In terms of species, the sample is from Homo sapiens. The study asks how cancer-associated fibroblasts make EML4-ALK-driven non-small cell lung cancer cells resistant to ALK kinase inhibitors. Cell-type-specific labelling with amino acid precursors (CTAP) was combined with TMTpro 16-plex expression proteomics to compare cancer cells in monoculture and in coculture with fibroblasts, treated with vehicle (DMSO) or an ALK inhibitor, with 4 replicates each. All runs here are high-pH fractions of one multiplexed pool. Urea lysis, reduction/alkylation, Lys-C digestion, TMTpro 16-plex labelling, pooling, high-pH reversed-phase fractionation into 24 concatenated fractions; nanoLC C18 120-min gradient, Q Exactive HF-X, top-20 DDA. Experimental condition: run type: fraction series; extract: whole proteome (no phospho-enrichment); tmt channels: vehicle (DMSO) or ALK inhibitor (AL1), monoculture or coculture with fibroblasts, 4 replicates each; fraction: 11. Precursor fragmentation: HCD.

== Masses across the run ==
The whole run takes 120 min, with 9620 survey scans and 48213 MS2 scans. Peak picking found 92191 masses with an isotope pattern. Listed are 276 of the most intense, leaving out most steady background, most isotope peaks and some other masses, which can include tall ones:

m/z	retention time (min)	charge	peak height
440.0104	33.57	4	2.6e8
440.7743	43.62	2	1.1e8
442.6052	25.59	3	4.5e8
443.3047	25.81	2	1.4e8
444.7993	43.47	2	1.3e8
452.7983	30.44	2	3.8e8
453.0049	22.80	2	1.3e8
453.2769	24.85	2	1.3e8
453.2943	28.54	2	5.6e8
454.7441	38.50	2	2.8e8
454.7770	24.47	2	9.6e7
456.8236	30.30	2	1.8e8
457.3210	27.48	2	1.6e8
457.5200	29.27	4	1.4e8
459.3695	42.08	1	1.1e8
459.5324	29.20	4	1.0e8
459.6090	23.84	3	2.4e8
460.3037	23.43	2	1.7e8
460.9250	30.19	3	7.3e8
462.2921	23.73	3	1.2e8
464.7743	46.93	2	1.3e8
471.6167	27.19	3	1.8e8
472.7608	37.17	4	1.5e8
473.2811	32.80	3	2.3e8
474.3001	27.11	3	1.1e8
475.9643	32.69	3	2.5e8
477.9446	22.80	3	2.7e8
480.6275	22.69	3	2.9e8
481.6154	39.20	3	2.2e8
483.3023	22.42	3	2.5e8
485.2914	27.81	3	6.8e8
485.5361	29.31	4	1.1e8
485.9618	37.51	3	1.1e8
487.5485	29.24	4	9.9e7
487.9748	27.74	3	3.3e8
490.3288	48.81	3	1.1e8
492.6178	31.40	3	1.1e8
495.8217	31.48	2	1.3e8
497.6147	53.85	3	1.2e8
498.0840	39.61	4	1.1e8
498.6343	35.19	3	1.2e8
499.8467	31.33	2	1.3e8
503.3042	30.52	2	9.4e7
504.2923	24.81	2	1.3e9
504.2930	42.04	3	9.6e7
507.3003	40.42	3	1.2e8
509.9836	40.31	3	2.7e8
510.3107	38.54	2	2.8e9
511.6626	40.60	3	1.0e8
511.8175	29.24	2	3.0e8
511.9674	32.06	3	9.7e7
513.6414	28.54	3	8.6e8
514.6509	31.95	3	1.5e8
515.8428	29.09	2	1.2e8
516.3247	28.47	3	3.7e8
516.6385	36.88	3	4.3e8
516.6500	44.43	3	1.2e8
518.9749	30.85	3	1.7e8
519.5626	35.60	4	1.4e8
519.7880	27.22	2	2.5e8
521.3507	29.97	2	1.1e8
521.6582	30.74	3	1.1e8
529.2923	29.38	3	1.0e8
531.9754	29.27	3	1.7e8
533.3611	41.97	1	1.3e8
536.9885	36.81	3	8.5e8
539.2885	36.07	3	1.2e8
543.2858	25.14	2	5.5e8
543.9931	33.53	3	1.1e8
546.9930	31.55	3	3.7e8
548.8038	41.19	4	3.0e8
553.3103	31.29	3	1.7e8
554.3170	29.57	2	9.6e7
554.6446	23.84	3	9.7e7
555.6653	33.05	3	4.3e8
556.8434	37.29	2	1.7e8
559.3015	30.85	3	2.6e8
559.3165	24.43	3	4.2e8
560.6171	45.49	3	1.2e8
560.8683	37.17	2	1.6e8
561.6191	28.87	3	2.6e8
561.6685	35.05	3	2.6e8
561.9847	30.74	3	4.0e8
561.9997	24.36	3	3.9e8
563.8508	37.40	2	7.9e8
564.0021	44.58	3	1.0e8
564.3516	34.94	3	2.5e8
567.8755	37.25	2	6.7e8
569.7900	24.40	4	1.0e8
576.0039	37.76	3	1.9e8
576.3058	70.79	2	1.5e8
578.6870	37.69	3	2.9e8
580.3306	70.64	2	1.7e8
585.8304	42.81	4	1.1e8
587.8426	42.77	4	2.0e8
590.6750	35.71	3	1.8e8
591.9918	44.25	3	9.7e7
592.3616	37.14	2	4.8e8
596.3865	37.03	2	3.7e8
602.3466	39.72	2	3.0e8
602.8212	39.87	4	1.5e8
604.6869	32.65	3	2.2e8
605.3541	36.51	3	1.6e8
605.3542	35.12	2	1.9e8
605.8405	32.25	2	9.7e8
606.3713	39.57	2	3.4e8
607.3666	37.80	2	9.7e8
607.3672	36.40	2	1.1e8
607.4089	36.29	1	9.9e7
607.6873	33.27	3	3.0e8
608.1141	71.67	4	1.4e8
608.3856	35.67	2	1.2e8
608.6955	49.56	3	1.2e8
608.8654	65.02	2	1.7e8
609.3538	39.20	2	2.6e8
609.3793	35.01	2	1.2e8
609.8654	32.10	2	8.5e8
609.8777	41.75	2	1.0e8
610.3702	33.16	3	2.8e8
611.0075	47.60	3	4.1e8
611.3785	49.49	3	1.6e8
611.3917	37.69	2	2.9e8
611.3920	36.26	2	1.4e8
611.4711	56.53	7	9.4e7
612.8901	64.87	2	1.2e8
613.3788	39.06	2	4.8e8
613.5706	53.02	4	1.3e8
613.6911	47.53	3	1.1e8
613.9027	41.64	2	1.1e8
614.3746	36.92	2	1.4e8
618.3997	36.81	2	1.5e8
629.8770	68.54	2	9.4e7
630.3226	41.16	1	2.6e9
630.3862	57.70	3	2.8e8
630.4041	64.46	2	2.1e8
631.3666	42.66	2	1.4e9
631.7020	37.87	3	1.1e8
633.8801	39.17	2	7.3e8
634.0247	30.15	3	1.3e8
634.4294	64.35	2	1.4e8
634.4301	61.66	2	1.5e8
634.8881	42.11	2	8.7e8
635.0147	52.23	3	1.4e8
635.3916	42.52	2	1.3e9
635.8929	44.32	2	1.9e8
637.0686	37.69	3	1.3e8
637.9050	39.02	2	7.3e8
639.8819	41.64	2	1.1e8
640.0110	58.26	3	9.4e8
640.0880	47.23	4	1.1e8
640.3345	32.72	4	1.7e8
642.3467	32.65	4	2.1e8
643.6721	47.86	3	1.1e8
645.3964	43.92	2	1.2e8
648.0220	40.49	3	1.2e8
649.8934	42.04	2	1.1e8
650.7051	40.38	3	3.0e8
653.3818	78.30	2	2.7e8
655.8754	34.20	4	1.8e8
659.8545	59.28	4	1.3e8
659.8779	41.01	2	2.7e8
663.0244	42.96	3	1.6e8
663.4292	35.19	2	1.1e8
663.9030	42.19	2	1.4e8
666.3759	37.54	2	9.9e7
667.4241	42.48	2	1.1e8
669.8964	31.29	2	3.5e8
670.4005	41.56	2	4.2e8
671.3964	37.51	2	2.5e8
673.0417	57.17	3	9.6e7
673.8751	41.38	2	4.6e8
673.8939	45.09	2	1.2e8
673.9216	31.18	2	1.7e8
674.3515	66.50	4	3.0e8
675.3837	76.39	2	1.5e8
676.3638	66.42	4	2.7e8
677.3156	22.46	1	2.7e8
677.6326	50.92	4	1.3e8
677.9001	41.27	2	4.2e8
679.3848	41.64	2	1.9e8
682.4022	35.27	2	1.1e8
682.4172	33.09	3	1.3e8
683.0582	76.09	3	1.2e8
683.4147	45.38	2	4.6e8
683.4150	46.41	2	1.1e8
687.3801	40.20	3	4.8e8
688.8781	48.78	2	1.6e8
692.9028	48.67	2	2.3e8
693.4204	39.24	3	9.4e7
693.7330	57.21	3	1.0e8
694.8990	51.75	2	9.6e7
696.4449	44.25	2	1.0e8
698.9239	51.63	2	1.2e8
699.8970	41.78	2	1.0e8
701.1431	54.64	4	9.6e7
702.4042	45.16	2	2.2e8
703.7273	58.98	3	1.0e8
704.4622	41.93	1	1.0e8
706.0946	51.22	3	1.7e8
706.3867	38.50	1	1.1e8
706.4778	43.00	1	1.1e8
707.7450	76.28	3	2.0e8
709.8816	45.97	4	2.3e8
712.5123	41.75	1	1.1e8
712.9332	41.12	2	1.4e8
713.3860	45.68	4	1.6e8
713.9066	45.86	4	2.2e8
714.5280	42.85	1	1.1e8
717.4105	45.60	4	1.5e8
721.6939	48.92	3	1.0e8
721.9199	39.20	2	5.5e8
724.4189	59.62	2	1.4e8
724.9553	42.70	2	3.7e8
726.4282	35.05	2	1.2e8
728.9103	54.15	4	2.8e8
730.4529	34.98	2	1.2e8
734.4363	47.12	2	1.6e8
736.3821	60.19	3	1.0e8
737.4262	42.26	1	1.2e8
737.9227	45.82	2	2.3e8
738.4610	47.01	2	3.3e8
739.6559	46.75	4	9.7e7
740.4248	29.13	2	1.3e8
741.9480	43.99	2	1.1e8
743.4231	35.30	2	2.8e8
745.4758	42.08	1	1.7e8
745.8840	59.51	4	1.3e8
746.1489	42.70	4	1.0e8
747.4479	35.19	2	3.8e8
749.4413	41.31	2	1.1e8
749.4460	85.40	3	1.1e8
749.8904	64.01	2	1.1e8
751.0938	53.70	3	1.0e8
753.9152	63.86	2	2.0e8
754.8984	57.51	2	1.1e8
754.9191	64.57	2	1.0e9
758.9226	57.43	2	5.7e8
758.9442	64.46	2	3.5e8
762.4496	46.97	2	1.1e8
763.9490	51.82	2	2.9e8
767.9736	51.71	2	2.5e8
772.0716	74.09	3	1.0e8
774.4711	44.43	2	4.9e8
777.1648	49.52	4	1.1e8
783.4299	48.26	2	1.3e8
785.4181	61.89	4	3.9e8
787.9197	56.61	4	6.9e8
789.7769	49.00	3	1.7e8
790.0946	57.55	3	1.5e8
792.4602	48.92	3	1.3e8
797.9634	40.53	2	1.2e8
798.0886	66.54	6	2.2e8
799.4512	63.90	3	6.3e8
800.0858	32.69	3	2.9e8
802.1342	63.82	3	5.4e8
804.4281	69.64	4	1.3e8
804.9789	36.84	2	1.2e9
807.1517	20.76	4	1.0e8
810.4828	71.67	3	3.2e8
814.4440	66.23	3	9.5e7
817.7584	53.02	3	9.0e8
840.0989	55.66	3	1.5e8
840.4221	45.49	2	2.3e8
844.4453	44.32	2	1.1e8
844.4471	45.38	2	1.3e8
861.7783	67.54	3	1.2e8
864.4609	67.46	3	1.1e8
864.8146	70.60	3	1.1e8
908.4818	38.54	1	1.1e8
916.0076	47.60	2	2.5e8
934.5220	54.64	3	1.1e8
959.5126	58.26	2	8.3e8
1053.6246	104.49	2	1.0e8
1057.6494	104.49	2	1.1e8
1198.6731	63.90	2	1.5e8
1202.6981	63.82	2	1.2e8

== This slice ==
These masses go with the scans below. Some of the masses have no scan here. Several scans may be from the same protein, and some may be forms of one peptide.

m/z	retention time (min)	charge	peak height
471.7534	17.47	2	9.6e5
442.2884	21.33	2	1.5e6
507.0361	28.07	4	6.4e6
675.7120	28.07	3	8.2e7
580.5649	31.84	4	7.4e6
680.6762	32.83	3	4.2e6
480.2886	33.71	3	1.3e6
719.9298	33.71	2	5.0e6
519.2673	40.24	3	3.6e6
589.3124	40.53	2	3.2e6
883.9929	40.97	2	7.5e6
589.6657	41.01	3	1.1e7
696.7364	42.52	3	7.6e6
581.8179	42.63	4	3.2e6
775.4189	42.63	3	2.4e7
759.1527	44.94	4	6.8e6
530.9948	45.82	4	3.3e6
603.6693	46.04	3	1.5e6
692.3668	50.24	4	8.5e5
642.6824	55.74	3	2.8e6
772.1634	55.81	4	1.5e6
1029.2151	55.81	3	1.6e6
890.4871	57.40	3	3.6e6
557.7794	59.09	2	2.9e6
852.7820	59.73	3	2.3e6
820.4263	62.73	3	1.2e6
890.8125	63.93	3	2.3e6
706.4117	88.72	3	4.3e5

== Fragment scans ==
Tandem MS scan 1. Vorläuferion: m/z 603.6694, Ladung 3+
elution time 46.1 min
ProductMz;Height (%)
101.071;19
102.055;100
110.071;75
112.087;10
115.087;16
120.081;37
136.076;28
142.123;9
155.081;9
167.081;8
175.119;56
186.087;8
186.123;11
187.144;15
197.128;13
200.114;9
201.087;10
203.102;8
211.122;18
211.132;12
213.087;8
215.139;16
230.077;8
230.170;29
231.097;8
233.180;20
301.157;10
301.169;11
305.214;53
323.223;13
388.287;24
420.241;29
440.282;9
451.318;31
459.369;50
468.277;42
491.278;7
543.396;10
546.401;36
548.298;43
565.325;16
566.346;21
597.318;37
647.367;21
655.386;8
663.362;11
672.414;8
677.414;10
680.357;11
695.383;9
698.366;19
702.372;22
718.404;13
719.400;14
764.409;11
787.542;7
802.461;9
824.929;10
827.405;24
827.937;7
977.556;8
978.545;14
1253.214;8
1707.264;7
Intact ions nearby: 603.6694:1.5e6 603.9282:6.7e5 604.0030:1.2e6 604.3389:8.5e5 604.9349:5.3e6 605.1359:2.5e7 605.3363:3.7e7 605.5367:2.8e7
Ions assigned:
| m/z | ion |
|---|---|
| 175.119 | y1 |
| 672.414 | y5 |
| 977.556 | y8 |
| 695.383 | y12^2 |
| 420.241 | b1 |
| 548.298 | b2 |
| 647.367 | b3 |
| 718.404 | b4 |
| 655.386 | y5-17 |
| 802.461 | y6-17 |
| 101.071 | immonium Q |
| 102.055 | immonium E |
| 112.087 | immonium R-17 |
| 120.081 | immonium F |
| 305.214 | intact tag |
Peptide: (+304.21)-DQVANSAFVERLR [0.99]
From: Heat shock protein HSP 90-alpha (HSP90AA1, P07900)

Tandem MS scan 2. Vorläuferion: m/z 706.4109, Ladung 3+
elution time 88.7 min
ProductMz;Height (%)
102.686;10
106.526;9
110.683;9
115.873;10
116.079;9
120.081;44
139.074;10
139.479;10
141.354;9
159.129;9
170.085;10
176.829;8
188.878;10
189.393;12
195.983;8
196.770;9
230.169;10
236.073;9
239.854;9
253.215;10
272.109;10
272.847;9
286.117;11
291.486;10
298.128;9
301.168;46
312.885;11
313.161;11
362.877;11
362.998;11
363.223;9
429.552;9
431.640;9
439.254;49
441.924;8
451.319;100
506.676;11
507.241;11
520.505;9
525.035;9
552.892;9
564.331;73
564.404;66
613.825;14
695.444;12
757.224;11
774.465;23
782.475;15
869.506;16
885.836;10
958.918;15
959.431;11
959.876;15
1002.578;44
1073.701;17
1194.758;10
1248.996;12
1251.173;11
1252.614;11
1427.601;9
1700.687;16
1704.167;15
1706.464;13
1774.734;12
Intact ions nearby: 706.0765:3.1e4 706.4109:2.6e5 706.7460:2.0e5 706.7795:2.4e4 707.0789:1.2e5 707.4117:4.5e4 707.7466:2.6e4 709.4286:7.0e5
Ions assigned:
| m/z | ion |
|---|---|
| 451.319 | y1 |
| 564.404 | y2 |
| 695.444 | y3 |
| 782.475 | y4 |
| 869.506 | y5 |
| 564.331 | b3 |
| 774.465 | b5 |
| 1002.578 | b7 |
| 439.254 | PLLD internal |
| 120.081 | immonium F |
Peptide: (+304.21)-STAPLLDVFSSMLK(+304.21) [0.99]
From: Death-inducer obliterator 1 (DIDO1, Q9BTC0)

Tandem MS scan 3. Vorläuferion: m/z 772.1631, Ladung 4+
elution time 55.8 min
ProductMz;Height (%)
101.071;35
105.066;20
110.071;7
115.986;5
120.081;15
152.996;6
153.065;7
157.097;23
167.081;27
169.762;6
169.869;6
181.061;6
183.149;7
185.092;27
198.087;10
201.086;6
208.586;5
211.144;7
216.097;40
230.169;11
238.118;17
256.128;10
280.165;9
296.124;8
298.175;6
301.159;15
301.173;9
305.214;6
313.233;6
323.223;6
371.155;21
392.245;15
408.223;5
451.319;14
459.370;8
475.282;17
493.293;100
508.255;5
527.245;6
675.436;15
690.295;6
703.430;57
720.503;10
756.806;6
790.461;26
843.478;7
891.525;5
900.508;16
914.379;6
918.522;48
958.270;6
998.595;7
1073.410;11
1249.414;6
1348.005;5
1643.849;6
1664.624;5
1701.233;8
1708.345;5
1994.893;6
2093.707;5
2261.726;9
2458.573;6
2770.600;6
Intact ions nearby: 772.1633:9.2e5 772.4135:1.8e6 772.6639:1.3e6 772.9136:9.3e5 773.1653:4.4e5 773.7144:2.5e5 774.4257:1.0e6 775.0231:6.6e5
Ions assigned:
| m/z | ion |
|---|---|
| 451.319 | y1 |
| 720.503 | y3 |
| 998.595 | y5 |
| 392.245 | b1 |
| 493.293 | b2 |
| 703.430 | b4 |
| 790.461 | b5 |
| 918.522 | b6 |
| 475.282 | b2-18 |
| 900.508 | b6-18 |
| 675.436 | a4 |
| 238.118 | PSA-18 internal |
| 256.128 | PSA internal |
| 280.165 | PLS-18 internal |
| 298.175 | PLS internal |
| 371.155 | PSAN(+0.98) internal |
| 527.245 | PSAN(+0.98)GV internal |
| 101.071 | immonium Q |
| 305.214 | intact tag |
Peptide: (+304.21)-STPLSQPSAN(+0.98)GVQTEGLDYDRLK(+304.21) [0.85]
From: Protein enabled homolog (ENAH, Q8N8S7)

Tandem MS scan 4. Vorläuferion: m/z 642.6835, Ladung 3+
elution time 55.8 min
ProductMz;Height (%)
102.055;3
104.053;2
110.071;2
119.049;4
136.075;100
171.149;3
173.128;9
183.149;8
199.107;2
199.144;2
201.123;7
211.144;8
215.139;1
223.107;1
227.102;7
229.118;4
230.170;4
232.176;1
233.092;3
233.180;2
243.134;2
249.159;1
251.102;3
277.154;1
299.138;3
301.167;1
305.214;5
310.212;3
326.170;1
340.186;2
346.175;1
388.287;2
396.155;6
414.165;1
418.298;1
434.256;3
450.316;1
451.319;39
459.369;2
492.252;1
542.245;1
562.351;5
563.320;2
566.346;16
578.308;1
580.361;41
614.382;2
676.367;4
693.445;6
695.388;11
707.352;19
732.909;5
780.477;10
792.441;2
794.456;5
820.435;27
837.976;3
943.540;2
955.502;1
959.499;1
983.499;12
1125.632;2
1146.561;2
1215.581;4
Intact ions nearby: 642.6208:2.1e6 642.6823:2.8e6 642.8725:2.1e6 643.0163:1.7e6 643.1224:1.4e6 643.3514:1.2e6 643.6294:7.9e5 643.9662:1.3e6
Ions assigned:
| m/z | ion |
|---|---|
| 451.319 | y1 |
| 580.361 | y2 |
| 693.445 | y3 |
| 780.477 | y4 |
| 943.540 | y5 |
| 434.256 | b1 |
| 578.308 | b3 |
| 707.352 | b4 |
| 820.435 | b5 |
| 983.499 | b6 |
| 1146.561 | b7 |
| 562.351 | y2-18 |
| 1215.581 | b8-18 |
| 792.441 | a5 |
| 955.502 | a6 |
| 173.128 | SI-28 internal |
| 201.123 | SI internal |
| 215.139 | EL-28 internal |
| 223.107 | YS-28 internal |
| 233.092 | YS-18 internal |
| 243.134 | EL internal |
| 249.159 | LY-28 internal |
| 251.102 | YS internal |
| 277.154 | LY internal |
| 396.155 | YYS-18 internal |
| 414.165 | YYS internal |
| 102.055 | immonium E |
| 136.075 | immonium Y |
| 305.214 | intact tag |
Peptide: (+304.21)-ESGELYYSIEK(+304.21) [0.99]
From: TP53-binding protein 1 (TP53BP1, Q12888)

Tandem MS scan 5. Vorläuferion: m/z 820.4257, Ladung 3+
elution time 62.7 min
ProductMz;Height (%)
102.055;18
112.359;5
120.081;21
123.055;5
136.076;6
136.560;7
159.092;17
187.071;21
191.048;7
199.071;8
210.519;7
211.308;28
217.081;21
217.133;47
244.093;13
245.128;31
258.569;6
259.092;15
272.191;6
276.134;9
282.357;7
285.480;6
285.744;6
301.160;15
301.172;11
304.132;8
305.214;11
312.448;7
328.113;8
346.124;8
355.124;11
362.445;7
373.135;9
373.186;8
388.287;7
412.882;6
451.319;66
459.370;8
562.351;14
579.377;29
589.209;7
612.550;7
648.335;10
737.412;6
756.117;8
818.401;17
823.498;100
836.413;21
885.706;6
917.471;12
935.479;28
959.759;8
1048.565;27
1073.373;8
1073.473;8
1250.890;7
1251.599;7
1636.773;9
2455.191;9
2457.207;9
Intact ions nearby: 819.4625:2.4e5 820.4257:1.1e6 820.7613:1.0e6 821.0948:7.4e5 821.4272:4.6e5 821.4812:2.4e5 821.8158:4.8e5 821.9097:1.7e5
Ions assigned:
| m/z | ion |
|---|---|
| 451.319 | y1 |
| 579.377 | y2 |
| 823.498 | y4 |
| 648.335 | b3 |
| 836.413 | b5 |
| 935.479 | b6 |
| 1048.565 | b7 |
| 1636.773 | b13 |
| 562.351 | y2-17 |
| 818.401 | b5-18 |
| 917.471 | b6-18 |
| 187.071 | EG internal |
| 199.071 | DT-18 internal |
| 217.081 | DT internal |
| 217.133 | PF-28 internal |
| 244.093 | EGG internal |
| 245.128 | PF internal |
| 259.092 | EE internal |
| 276.134 | FQ internal |
| 328.113 | SEE-18 internal |
| 346.124 | SEE internal |
| 373.135 | EEGG internal |
| 373.186 | PFQ internal |
| 102.055 | immonium E |
| 120.081 | immonium F |
| 305.214 | intact tag |
Peptide: (+304.21)-PMDTSVLSEEGGEPFQK(+304.21) [0.90]
From: TP53-binding protein 1 (TP53BP1, Q12888)

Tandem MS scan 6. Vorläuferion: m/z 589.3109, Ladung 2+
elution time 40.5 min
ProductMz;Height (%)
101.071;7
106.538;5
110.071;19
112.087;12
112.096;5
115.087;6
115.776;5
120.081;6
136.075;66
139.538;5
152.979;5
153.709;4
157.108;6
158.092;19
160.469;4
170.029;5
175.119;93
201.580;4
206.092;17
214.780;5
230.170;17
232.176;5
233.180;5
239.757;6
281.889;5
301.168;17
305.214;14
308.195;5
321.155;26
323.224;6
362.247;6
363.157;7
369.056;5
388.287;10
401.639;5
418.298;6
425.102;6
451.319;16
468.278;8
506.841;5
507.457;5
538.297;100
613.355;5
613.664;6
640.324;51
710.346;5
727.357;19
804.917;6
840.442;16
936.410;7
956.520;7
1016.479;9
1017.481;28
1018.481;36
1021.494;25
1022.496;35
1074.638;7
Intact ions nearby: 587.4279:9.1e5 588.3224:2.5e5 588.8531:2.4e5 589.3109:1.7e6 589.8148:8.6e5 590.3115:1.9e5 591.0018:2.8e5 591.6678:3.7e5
Ions assigned:
| m/z | ion |
|---|---|
| 175.119 | y1 |
| 538.297 | y4 |
| 710.346 | y6 |
| 468.278 | b1 |
| 640.324 | b3 |
| 727.357 | b4 |
| 840.442 | b5 |
| 157.108 | y1-18 |
| 158.092 | y1-17 |
| 321.155 | y2-17 |
| 112.087 | immonium R-17 |
| 136.075 | immonium Y |
| 305.214 | intact tag |
Peptide: (+304.21)-YGDSLYR [0.95]
From: GTP-binding protein 4 (GTPBP4, Q9BZE4)

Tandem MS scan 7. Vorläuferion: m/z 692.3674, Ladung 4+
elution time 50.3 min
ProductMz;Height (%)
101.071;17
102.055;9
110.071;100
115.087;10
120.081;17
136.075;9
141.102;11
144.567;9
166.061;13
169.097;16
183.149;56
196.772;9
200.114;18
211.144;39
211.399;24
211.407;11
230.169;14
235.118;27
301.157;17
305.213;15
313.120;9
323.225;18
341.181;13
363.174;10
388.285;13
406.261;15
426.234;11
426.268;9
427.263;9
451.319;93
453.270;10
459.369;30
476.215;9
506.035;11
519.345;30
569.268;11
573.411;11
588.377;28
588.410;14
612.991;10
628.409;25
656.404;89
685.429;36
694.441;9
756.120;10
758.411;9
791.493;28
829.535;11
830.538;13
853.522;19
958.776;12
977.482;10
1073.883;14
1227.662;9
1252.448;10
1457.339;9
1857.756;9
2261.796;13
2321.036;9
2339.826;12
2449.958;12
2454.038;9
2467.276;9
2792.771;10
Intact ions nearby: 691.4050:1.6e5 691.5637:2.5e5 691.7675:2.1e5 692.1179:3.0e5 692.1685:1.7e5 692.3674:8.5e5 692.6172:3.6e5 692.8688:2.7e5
Ions assigned:
| m/z | ion |
|---|---|
| 451.319 | y1 |
| 588.377 | y2 |
| 685.429 | y3 |
| 853.522 | y5 |
| 427.263 | y5^2 |
| 406.261 | b1 |
| 519.345 | b2 |
| 656.404 | b3 |
| 628.409 | a3 |
| 453.270 | PLLE internal |
| 102.055 | immonium E |
| 110.071 | immonium H |
| 305.213 | intact tag |
Peptide: (+304.21)-TLHPLLEDGC(+57.02)IEDDPAPHK(+304.21) as its M+1 isotope [0.90]
From: E3 ubiquitin-protein ligase RNF213 (RNF213, Q63HN8)

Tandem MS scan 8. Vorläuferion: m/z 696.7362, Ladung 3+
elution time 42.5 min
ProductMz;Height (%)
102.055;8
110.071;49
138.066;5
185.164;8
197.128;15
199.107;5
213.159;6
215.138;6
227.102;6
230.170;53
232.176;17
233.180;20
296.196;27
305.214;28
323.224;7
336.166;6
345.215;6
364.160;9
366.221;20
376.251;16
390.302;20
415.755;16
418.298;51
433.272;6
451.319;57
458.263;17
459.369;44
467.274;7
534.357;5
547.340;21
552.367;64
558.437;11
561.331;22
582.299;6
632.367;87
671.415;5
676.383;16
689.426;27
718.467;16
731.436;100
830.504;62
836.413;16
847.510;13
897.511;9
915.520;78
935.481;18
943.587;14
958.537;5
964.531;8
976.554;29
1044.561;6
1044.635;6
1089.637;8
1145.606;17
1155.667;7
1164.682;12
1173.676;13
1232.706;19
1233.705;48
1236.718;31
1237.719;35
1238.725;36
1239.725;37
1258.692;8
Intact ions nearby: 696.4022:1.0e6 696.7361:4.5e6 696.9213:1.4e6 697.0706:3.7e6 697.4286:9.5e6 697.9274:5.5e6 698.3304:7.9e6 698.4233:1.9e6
Ions assigned:
| m/z | ion |
|---|---|
| 451.319 | y1 |
| 552.367 | y2 |
| 689.426 | y3 |
| 345.215 | y3^2 |
| 915.520 | y5 |
| 458.263 | y5^2 |
| 1044.561 | y6 |
| 1145.606 | y7 |
| 1258.692 | y8 |
| 376.251 | b1 |
| 433.272 | b2 |
| 561.331 | b4 |
| 632.367 | b5 |
| 731.436 | b6 |
| 830.504 | b7 |
| 943.587 | b8 |
| 1044.635 | b9 |
| 1173.676 | b10 |
| 534.357 | y2-18 |
| 671.415 | y3-18 |
| 897.511 | y5-18 |
| 1155.667 | b10-18 |
| 185.164 | VI-28 internal |
| 197.128 | IT-18 internal |
| 199.107 | EP-28 internal |
| 213.159 | VI internal |
| 215.138 | IT internal |
| 227.102 | EP internal |
| 364.160 | PEH internal |
| 102.055 | immonium E |
| 110.071 | immonium H |
| 305.214 | intact tag |
Peptide: (+304.21)-AGGAAVVITEPEHTK(+304.21) [0.99]
From: Protein RCC2 (RCC2, Q9P258)

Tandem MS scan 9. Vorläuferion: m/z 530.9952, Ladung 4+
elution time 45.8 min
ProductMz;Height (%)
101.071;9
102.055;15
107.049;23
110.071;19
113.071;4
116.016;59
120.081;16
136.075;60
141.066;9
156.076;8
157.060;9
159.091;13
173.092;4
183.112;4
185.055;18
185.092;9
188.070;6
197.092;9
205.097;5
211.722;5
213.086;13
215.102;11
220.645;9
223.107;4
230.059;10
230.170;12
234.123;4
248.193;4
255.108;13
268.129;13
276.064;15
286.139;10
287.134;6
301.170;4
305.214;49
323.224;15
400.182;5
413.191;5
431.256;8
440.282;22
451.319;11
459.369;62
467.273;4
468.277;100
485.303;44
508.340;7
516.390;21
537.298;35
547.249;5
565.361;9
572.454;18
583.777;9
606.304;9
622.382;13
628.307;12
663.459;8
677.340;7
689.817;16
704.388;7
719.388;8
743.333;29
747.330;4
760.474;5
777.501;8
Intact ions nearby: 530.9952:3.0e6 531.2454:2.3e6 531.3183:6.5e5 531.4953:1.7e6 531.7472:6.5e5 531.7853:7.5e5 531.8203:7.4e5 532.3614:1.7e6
Ions assigned:
| m/z | ion |
|---|---|
| 205.097 | y1 |
| 583.777 | y8^2 |
| 689.817 | y10^2 |
| 747.330 | y11^2 |
| 468.277 | b1 |
| 628.307 | b2 |
| 743.333 | b3 |
| 440.282 | a1 |
| 110.071 | immonium H |
| 120.081 | immonium F |
| 136.075 | immonium Y |
| 159.091 | immonium W |
| 305.214 | intact tag |
Peptide: (+304.21)-YC(+57.02)DPDSYHRRDFW [0.90]
From: Splicing factor U2AF 65 kDa subunit (U2AF2, P26368)

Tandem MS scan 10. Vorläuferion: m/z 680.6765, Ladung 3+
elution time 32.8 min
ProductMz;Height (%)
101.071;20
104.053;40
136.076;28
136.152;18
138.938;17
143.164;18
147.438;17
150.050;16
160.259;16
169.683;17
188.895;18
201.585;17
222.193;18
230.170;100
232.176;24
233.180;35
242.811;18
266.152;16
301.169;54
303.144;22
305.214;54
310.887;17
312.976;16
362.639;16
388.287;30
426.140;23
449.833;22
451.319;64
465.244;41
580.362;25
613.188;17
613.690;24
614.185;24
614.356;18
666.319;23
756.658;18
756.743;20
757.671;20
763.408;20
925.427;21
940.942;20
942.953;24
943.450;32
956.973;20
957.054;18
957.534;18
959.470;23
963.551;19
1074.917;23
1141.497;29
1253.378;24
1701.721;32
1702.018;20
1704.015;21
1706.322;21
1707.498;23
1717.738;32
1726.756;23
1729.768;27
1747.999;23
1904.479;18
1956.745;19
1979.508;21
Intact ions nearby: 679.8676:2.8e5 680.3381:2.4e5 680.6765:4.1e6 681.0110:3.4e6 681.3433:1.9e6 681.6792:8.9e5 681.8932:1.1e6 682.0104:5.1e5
Ions assigned:
| m/z | ion |
|---|---|
| 451.319 | y1 |
| 580.362 | y2 |
| 465.244 | b1 |
| 666.319 | b3 |
| 925.427 | b5 |
| 1141.497 | b7 |
| 101.071 | immonium Q |
| 104.053 | immonium M |
| 136.076 | immonium Y |
| 305.214 | intact tag |
Peptide: (+304.21)-C(+57.02)NSMQSEYREK(+304.21) [0.99]
From: Syntaxin-4 (STX4, Q12846)

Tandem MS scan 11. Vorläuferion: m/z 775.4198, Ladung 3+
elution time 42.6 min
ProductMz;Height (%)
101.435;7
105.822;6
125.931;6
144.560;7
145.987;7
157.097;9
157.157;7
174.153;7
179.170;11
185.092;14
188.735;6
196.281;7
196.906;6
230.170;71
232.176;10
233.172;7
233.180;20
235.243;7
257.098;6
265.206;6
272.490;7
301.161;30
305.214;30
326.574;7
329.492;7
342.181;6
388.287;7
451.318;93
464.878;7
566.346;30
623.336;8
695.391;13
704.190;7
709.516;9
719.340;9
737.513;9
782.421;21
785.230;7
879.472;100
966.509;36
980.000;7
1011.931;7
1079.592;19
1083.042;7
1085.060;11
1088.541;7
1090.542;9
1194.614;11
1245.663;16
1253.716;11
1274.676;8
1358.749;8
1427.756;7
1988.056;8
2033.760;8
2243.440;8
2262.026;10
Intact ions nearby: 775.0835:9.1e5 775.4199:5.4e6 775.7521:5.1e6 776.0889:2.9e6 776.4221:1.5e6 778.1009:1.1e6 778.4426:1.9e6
Ions assigned:
| m/z | ion |
|---|---|
| 451.318 | y1 |
| 566.346 | y2 |
| 695.391 | y3 |
| 782.421 | y4 |
| 879.472 | y5 |
| 966.509 | y6 |
| 1079.592 | y7 |
| 1194.614 | y8 |
| 737.513 | b1 |
| 1245.663 | b5 |
| 623.336 | b5^2 |
| 1358.749 | b6 |
| 1427.756 | b7-18 |
| 709.516 | a1 |
| 157.097 | SP-28 internal |
| 185.092 | SP internal |
| 305.214 | intact tag |
Peptide: (+304.21)-K(+304.21)YDDDISPSEDK(+304.21) [0.99]
From: Kinesin light chain 1 (KLC1, Q07866)

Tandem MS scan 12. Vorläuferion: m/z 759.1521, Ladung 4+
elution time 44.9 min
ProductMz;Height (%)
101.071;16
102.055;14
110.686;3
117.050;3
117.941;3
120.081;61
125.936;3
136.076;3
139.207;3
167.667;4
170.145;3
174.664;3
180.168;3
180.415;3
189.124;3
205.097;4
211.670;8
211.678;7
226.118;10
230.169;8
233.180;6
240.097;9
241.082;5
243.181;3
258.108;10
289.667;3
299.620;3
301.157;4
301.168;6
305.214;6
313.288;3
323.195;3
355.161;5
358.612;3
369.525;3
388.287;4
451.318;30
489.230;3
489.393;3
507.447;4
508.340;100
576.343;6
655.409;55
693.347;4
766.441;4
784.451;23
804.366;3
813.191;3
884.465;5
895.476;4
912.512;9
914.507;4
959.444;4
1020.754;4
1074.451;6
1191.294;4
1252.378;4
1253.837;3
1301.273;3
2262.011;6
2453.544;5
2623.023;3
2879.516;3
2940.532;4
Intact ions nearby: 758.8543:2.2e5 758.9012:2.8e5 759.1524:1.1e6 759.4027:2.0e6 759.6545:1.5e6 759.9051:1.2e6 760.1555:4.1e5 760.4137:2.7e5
Ions assigned:
| m/z | ion |
|---|---|
| 451.318 | y1 |
| 508.340 | y2 |
| 655.409 | y3 |
| 784.451 | y4 |
| 912.512 | y5 |
| 576.343 | b2 |
| 884.465 | b14^2 |
| 766.441 | y4-18 |
| 895.476 | y5-17 |
| 205.097 | FG internal |
| 226.118 | PQ internal |
| 240.097 | QE-18 internal |
| 258.108 | QE internal |
| 355.161 | EPQ internal |
| 101.071 | immonium Q |
| 102.055 | immonium E |
| 120.081 | immonium F |
| 136.076 | immonium Y |
| 305.214 | intact tag |
Peptide: (+304.21)-RDVSLGTYGSRAAEPQEQEFGK(+304.21) [0.90]
From: 182 kDa tankyrase-1-binding protein (TNKS1BP1, Q9C0C2)

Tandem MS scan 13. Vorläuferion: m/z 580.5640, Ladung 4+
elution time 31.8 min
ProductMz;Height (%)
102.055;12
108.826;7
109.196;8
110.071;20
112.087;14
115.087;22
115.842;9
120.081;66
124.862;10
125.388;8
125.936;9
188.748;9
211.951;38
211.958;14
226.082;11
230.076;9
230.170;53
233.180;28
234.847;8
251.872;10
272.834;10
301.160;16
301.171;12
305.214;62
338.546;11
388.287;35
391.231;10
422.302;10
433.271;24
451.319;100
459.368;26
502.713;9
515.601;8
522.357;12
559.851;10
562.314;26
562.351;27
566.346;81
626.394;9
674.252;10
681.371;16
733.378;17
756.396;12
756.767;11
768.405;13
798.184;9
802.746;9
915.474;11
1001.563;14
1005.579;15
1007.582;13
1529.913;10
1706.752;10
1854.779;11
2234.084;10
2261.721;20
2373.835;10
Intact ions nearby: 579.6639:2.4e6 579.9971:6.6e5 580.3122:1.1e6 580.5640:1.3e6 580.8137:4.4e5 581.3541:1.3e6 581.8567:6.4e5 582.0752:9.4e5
Ions assigned:
| m/z | ion |
|---|---|
| 451.319 | y1 |
| 566.346 | y2 |
| 681.371 | y3 |
| 768.405 | y4 |
| 915.474 | y5 |
| 433.271 | b1 |
| 562.314 | b2 |
| 102.055 | immonium E |
| 112.087 | immonium R-17 |
| 120.081 | immonium F |
| 305.214 | intact tag |
Peptide: (+304.21)-QENTRTNVRFSDDK(+304.21) as its M+1 isotope [0.98]
From: Rab3 GTPase-activating protein non-catalytic subunit (RAB3GAP2, Q9H2M9)

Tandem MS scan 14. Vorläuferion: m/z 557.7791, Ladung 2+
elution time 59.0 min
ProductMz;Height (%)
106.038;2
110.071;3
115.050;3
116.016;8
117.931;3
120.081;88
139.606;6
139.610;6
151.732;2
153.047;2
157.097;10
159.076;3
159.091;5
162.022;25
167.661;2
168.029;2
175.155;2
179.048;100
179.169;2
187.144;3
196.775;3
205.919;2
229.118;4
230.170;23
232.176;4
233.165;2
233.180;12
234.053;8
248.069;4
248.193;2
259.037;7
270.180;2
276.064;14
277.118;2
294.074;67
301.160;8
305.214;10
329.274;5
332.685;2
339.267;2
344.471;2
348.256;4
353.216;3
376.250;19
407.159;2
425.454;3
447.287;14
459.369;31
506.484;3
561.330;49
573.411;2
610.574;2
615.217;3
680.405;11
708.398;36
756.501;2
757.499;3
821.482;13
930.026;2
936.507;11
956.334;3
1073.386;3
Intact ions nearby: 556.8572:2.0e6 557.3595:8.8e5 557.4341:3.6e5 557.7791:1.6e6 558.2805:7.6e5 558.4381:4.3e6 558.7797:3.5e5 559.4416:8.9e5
Ions assigned:
| m/z | ion |
|---|---|
| 179.048 | y1 |
| 294.074 | y2 |
| 407.159 | y3 |
| 376.250 | b1 |
| 447.287 | b2 |
| 561.330 | b3 |
| 708.398 | b4 |
| 821.482 | b5 |
| 936.507 | b6 |
| 276.064 | y2-18 |
| 348.256 | a1 |
| 680.405 | a4 |
| 229.118 | LD internal |
| 120.081 | immonium F |
| 305.214 | intact tag |
Peptide: (+304.21)-AANFLDC(+57.02) [0.99]
From: Elongin-C (ELOC, Q15369)

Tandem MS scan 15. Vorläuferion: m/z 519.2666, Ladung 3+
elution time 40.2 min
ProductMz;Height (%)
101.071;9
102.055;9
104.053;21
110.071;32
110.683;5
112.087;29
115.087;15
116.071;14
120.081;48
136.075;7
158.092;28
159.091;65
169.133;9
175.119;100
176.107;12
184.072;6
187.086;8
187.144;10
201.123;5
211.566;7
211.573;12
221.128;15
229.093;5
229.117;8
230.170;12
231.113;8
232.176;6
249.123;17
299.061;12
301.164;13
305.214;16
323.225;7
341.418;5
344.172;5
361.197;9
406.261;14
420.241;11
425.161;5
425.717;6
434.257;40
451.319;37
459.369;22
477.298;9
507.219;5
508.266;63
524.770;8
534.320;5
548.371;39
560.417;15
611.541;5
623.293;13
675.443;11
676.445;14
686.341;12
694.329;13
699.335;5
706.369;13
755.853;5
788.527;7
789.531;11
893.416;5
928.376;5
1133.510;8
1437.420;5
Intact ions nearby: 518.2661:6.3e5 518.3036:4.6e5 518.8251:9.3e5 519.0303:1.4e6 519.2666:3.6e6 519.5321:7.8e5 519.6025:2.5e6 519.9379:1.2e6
Ions assigned:
| m/z | ion |
|---|---|
| 175.119 | y1 |
| 361.197 | y2 |
| 508.266 | y3 |
| 623.293 | y4 |
| 694.329 | y5 |
| 425.717 | y6^2 |
| 406.261 | b1 |
| 477.298 | b2 |
| 534.320 | b3 |
| 706.369 | b5 |
| 524.770 | b8^2 |
| 158.092 | y1-17 |
| 344.172 | y2-17 |
| 1133.510 | y10-17 |
| 112.087 | immonium R-17 |
| 120.081 | immonium F |
| 159.091 | immonium W |
| 305.214 | intact tag |
Peptide: (+304.21)-TAGGDRADFWR [0.90]
From: Tight junction protein 1 (TJP1, Q07157)

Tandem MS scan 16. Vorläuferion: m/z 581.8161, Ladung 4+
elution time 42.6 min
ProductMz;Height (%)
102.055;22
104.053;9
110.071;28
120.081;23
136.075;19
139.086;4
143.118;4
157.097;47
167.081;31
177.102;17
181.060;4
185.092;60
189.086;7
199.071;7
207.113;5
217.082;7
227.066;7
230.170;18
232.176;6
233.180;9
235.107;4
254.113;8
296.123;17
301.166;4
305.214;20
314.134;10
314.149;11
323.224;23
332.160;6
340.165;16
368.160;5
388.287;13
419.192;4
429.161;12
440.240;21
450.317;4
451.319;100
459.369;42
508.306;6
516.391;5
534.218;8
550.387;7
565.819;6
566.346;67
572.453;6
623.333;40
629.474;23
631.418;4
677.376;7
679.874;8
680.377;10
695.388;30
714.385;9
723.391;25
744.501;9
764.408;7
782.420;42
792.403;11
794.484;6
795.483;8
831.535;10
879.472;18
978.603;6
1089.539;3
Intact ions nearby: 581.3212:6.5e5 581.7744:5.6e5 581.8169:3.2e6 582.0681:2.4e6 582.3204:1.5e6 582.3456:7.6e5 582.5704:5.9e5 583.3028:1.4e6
The same neutral mass as scan 11, in a different charge state and at about the same time. The peaks in common include that scan's b5^2, y1, y2, y3, y4 and y5.
Ions assigned:
| m/z | ion |
|---|---|
| 451.319 | y1 |
| 566.346 | y2 |
| 695.388 | y3 |
| 782.420 | y4 |
| 879.472 | y5 |
| 440.240 | y5^2 |
| 508.306 | b3^2 |
| 565.819 | b4^2 |
| 623.333 | b5^2 |
| 679.874 | b6^2 |
| 723.391 | b7^2 |
| 677.376 | y3-18 |
| 764.408 | y4-18 |
| 714.385 | b7-18^2 |
| 296.123 | PSE-18 internal |
| 314.134 | PSE internal |
| 429.161 | PSED internal |
| 102.055 | immonium E |
| 136.075 | immonium Y |
| 305.214 | intact tag |
| 680.377 | b6^2 iso1 |
Peptide: (+304.21)-K(+304.21)YDDDISPSEDK(+304.21) [0.99]
From: Kinesin light chain 1 (KLC1, Q07866)

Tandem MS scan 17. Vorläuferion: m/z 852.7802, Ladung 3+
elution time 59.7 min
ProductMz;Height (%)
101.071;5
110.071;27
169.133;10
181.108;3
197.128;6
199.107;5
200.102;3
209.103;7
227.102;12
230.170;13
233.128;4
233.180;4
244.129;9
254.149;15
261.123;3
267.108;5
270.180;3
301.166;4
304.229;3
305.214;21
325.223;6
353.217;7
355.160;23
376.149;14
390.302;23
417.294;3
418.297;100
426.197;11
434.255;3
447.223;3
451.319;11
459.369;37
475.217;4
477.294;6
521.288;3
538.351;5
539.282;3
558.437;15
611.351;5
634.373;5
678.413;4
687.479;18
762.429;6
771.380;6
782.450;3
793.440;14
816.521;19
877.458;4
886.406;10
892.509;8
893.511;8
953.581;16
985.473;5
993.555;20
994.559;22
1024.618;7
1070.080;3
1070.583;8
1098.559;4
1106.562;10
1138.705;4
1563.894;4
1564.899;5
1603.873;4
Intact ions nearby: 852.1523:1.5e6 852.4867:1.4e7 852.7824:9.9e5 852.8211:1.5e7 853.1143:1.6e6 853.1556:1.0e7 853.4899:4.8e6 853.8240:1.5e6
Ions assigned:
| m/z | ion |
|---|---|
| 451.319 | y1 |
| 611.351 | y2 |
| 771.380 | y3 |
| 886.406 | y4 |
| 985.473 | y5 |
| 1098.559 | y6 |
| 434.255 | b1 |
| 521.288 | b2 |
| 634.373 | b3 |
| 762.429 | b4 |
| 877.458 | b5 |
| 1106.562 | b7 |
| 101.071 | immonium Q |
| 305.214 | intact tag |
Peptide: (+304.21)-ESLQDTQPVGVLVDC(+57.02)C(+57.02)K(+304.21) [0.90]
From: RNA cytidine acetyltransferase (NAT10, Q9H0A0)

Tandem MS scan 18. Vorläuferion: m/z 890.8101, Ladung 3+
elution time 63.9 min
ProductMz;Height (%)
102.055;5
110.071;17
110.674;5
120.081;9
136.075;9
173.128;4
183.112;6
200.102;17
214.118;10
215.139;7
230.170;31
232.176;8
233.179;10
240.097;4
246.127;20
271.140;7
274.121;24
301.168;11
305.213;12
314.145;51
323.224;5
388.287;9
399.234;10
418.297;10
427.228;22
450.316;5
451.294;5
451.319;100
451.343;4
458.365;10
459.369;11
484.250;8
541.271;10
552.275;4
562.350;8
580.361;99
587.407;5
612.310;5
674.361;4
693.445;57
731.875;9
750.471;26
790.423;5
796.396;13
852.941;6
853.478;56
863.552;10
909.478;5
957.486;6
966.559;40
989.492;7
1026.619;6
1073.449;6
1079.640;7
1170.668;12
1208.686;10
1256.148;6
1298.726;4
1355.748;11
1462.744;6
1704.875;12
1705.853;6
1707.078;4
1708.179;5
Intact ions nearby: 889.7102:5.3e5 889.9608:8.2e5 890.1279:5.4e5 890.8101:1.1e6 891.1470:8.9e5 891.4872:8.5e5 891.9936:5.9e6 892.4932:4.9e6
Ions assigned:
| m/z | ion |
|---|---|
| 451.319 | y1 |
| 580.361 | y2 |
| 693.445 | y3 |
| 853.478 | y4 |
| 966.559 | y5 |
| 1079.640 | y6 |
| 1208.686 | y7 |
| 418.297 | b1 |
| 674.361 | b9^2 |
| 1462.744 | b10 |
| 731.875 | b10^2 |
| 796.396 | b11^2 |
| 1704.875 | b12 |
| 852.941 | b12^2 |
| 909.478 | b13^2 |
| 989.492 | b14^2 |
| 562.350 | y2-18 |
| 246.127 | LC(+57.02)-28 internal |
| 274.121 | LC(+57.02) internal |
| 102.055 | immonium E |
| 305.213 | intact tag |
Peptide: (+304.21)-LNRSNSELEDEILC(+57.02)LEK(+304.21) [0.99]
From: Melanoma inhibitory activity protein 2 (MIA2, Q96PC5) (or a close relative)

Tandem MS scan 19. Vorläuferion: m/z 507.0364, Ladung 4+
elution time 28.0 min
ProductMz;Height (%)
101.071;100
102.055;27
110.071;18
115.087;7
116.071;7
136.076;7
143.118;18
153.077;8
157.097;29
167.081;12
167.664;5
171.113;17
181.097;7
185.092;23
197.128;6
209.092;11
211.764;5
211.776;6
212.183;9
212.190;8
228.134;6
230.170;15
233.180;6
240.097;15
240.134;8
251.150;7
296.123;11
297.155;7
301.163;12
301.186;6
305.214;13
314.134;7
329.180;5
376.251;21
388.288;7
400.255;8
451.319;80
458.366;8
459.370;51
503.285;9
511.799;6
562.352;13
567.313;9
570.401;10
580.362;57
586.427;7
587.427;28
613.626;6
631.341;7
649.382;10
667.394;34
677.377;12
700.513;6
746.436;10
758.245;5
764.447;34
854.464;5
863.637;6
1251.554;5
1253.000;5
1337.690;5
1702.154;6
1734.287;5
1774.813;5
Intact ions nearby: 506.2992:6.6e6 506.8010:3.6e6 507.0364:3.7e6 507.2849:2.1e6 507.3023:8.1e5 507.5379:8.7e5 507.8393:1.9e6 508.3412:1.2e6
Ions assigned:
| m/z | ion |
|---|---|
| 451.319 | y1 |
| 580.362 | y2 |
| 667.394 | y3 |
| 764.447 | y4 |
| 376.251 | b1 |
| 562.352 | b3 |
| 503.285 | b7^2 |
| 567.313 | b8^2 |
| 631.341 | b9^2 |
| 649.382 | y3-18 |
| 746.436 | y4-18 |
| 296.123 | PSE-18 internal |
| 314.134 | PSE internal |
| 101.071 | immonium Q |
| 102.055 | immonium E |
| 305.214 | intact tag |
Peptide: (+304.21)-AVSRSAEQQPSEK(+304.21) [0.99]
From: Calpastatin (CAST, P20810)

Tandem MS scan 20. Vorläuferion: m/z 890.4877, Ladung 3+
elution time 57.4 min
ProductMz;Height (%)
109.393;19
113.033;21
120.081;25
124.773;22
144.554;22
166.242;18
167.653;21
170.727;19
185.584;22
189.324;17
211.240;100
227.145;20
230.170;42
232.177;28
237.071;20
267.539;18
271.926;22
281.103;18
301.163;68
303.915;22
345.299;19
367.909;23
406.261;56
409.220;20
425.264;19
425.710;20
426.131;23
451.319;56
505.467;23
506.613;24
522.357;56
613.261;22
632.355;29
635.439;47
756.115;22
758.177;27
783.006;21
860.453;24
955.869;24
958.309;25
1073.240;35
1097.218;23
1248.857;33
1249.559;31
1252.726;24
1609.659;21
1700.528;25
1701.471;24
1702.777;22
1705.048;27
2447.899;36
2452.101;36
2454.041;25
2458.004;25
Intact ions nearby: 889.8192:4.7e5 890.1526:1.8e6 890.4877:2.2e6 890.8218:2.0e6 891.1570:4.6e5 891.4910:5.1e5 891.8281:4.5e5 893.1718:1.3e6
Ions assigned:
| m/z | ion |
|---|---|
| 451.319 | y1 |
| 522.357 | y2 |
| 635.439 | y3 |
| 1252.726 | y9 |
| 406.261 | b1 |
| 632.355 | b3 |
| 120.081 | immonium F |
Peptide: (+304.21)-TPEERSLPSDLAFNGDLAK(+304.21) as its M+1 isotope [0.85]
From: 182 kDa tankyrase-1-binding protein (TNKS1BP1, Q9C0C2)

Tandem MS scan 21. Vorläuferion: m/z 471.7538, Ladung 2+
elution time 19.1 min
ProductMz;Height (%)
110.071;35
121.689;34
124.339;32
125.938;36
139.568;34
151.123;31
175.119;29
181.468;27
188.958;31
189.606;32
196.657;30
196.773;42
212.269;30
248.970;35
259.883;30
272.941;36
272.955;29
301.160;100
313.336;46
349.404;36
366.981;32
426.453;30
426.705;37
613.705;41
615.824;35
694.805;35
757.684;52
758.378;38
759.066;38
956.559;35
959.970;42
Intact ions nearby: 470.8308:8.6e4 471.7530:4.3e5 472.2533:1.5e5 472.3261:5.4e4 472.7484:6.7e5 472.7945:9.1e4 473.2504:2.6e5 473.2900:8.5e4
Ions assigned: nothing assigned
Peptide: no peptide assigned

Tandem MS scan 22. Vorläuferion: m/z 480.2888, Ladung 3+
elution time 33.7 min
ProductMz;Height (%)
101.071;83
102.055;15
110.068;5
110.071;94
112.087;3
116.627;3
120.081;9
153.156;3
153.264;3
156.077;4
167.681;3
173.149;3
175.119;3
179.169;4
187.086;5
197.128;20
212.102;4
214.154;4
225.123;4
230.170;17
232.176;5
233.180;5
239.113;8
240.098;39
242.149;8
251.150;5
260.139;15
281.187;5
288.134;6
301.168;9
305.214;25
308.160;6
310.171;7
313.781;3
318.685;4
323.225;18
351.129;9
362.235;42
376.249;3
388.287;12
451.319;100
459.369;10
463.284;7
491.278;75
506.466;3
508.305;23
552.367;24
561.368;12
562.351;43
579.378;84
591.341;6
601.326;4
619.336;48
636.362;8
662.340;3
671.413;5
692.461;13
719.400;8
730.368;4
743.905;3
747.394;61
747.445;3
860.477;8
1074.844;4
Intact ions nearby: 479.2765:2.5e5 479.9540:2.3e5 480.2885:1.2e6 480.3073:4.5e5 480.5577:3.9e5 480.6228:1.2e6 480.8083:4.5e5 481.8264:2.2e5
Ions assigned:
| m/z | ion |
|---|---|
| 451.319 | y1 |
| 579.378 | y2 |
| 692.461 | y3 |
| 362.235 | b1 |
| 491.278 | b2 |
| 619.336 | b3 |
| 747.394 | b4 |
| 860.477 | b5 |
| 561.368 | y2-18 |
| 562.351 | y2-17 |
| 601.326 | b3-18 |
| 730.368 | b4-17 |
| 463.284 | a2 |
| 591.341 | a3 |
| 719.400 | a4 |
| 214.154 | QI-28 internal |
| 242.149 | QI internal |
| 101.071 | immonium Q |
| 102.055 | immonium E |
| 305.214 | intact tag |
Peptide: (+304.21)-GEQQIQK(+304.21) [0.99]
From: FACT complex subunit SPT16 (SUPT16H, Q9Y5B9)

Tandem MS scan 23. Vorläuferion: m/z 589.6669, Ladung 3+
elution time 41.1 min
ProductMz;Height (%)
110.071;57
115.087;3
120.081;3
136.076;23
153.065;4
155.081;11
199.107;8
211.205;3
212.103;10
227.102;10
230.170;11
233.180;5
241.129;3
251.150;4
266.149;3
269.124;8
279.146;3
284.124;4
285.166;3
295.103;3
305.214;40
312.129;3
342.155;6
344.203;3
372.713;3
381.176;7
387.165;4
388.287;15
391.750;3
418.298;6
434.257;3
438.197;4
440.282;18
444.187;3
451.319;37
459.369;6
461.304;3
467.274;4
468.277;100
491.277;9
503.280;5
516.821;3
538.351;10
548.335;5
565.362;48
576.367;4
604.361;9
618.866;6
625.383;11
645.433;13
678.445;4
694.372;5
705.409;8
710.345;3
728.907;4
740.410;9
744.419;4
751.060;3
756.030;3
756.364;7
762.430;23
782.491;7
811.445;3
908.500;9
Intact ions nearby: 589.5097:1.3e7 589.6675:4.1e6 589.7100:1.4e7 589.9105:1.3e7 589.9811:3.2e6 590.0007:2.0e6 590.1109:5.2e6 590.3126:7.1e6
Ions assigned:
| m/z | ion |
|---|---|
| 451.319 | y1 |
| 538.351 | y2 |
| 625.383 | y3 |
| 740.410 | y4 |
| 811.445 | y5 |
| 908.500 | y6 |
| 503.280 | y7^2 |
| 434.257 | b1 |
| 491.277 | b2 |
| 604.361 | b3 |
| 705.409 | b4 |
| 762.430 | b5 |
| 744.419 | b5-18 |
| 576.367 | a3 |
| 266.149 | PPA internal |
| 284.124 | PAD internal |
| 381.176 | PPAD internal |
| 305.214 | intact tag |
Peptide: (+304.21)-EGITGPPADSSK(+304.21) [0.99]
From: Calpastatin (CAST, P20810)

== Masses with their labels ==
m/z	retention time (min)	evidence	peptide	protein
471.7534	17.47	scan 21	unlabelled	-
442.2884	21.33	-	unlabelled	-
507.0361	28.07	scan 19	(+304.21)-AVSRSAEQQPSEK(+304.21)	CAST
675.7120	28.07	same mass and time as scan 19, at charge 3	(+304.21)-AVSRSAEQQPSEK(+304.21)	CAST
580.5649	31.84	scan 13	(+304.21)-QENTRTNVRFSDDK(+304.21) as its M+1 isotope	RAB3GAP2
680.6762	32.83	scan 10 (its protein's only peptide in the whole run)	(+304.21)-C(+57.02)NSMQSEYREK(+304.21)	STX4 (rests on one peptide)
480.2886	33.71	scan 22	(+304.21)-GEQQIQK(+304.21)	SUPT16H
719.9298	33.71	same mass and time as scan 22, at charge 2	(+304.21)-GEQQIQK(+304.21)	SUPT16H
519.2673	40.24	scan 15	(+304.21)-TAGGDRADFWR	TJP1
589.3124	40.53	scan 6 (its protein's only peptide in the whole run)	(+304.21)-YGDSLYR	GTPBP4 (rests on one peptide)
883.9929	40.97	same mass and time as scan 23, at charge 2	(+304.21)-EGITGPPADSSK(+304.21)	CAST
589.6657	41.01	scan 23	(+304.21)-EGITGPPADSSK(+304.21)	CAST
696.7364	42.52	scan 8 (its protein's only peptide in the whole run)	(+304.21)-AGGAAVVITEPEHTK(+304.21)	RCC2 (rests on one peptide)
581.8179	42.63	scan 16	(+304.21)-K(+304.21)YDDDISPSEDK(+304.21)	KLC1
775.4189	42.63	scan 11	(+304.21)-K(+304.21)YDDDISPSEDK(+304.21)	KLC1
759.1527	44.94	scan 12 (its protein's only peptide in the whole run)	(+304.21)-RDVSLGTYGSRAAEPQEQEFGK(+304.21)	TNKS1BP1 (rests on one peptide)
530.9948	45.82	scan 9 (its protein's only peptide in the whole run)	(+304.21)-YC(+57.02)DPDSYHRRDFW	U2AF2 (rests on one peptide)
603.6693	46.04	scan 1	(+304.21)-DQVANSAFVERLR	HSP90AA1
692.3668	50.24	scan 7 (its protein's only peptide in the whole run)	(+304.21)-TLHPLLEDGC(+57.02)IEDDPAPHK(+304.21) as its M+1 isotope	RNF213 (rests on one peptide)
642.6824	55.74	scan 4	(+304.21)-ESGELYYSIEK(+304.21)	TP53BP1
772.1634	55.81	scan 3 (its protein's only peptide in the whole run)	(+304.21)-STPLSQPSAN(+0.98)GVQTEGLDYDRLK(+304.21)	ENAH (rests on one peptide)
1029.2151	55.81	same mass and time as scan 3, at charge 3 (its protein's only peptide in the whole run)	(+304.21)-STPLSQPSAN(+0.98)GVQTEGLDYDRLK(+304.21)	ENAH (rests on one peptide)
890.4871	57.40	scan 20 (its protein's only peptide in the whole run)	(+304.21)-TPEERSLPSDLAFNGDLAK(+304.21) as its M+1 isotope	TNKS1BP1 (rests on one peptide)
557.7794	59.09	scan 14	(+304.21)-AANFLDC(+57.02)	ELOC
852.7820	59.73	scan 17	(+304.21)-ESLQDTQPVGVLVDC(+57.02)C(+57.02)K(+304.21)	NAT10
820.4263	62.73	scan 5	(+304.21)-PMDTSVLSEEGGEPFQK(+304.21)	TP53BP1
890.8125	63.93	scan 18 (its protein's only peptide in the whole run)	(+304.21)-LNRSNSELEDEILC(+57.02)LEK(+304.21)	MIA2 (or a close relative) (rests on one peptide)
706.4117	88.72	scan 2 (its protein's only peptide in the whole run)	(+304.21)-STAPLLDVFSSMLK(+304.21)	DIDO1 (rests on one peptide)

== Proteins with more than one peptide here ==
- Scans 4 and 5: 2 peptides of TP53-binding protein 1 (TP53BP1, Q12888). These scans cover residues 391-407 and 1564-1574 of its 1972 residues.
- Scans 12 and 20: 2 peptides of 182 kDa tankyrase-1-binding protein (TNKS1BP1, Q9C0C2). These scans cover residues 239-257 and 933-954 of its 1729 residues.
- Scans 19 and 23: 2 peptides of Calpastatin (CAST, P20810). These scans cover residues 83-95 and 213-224 of its 708 residues.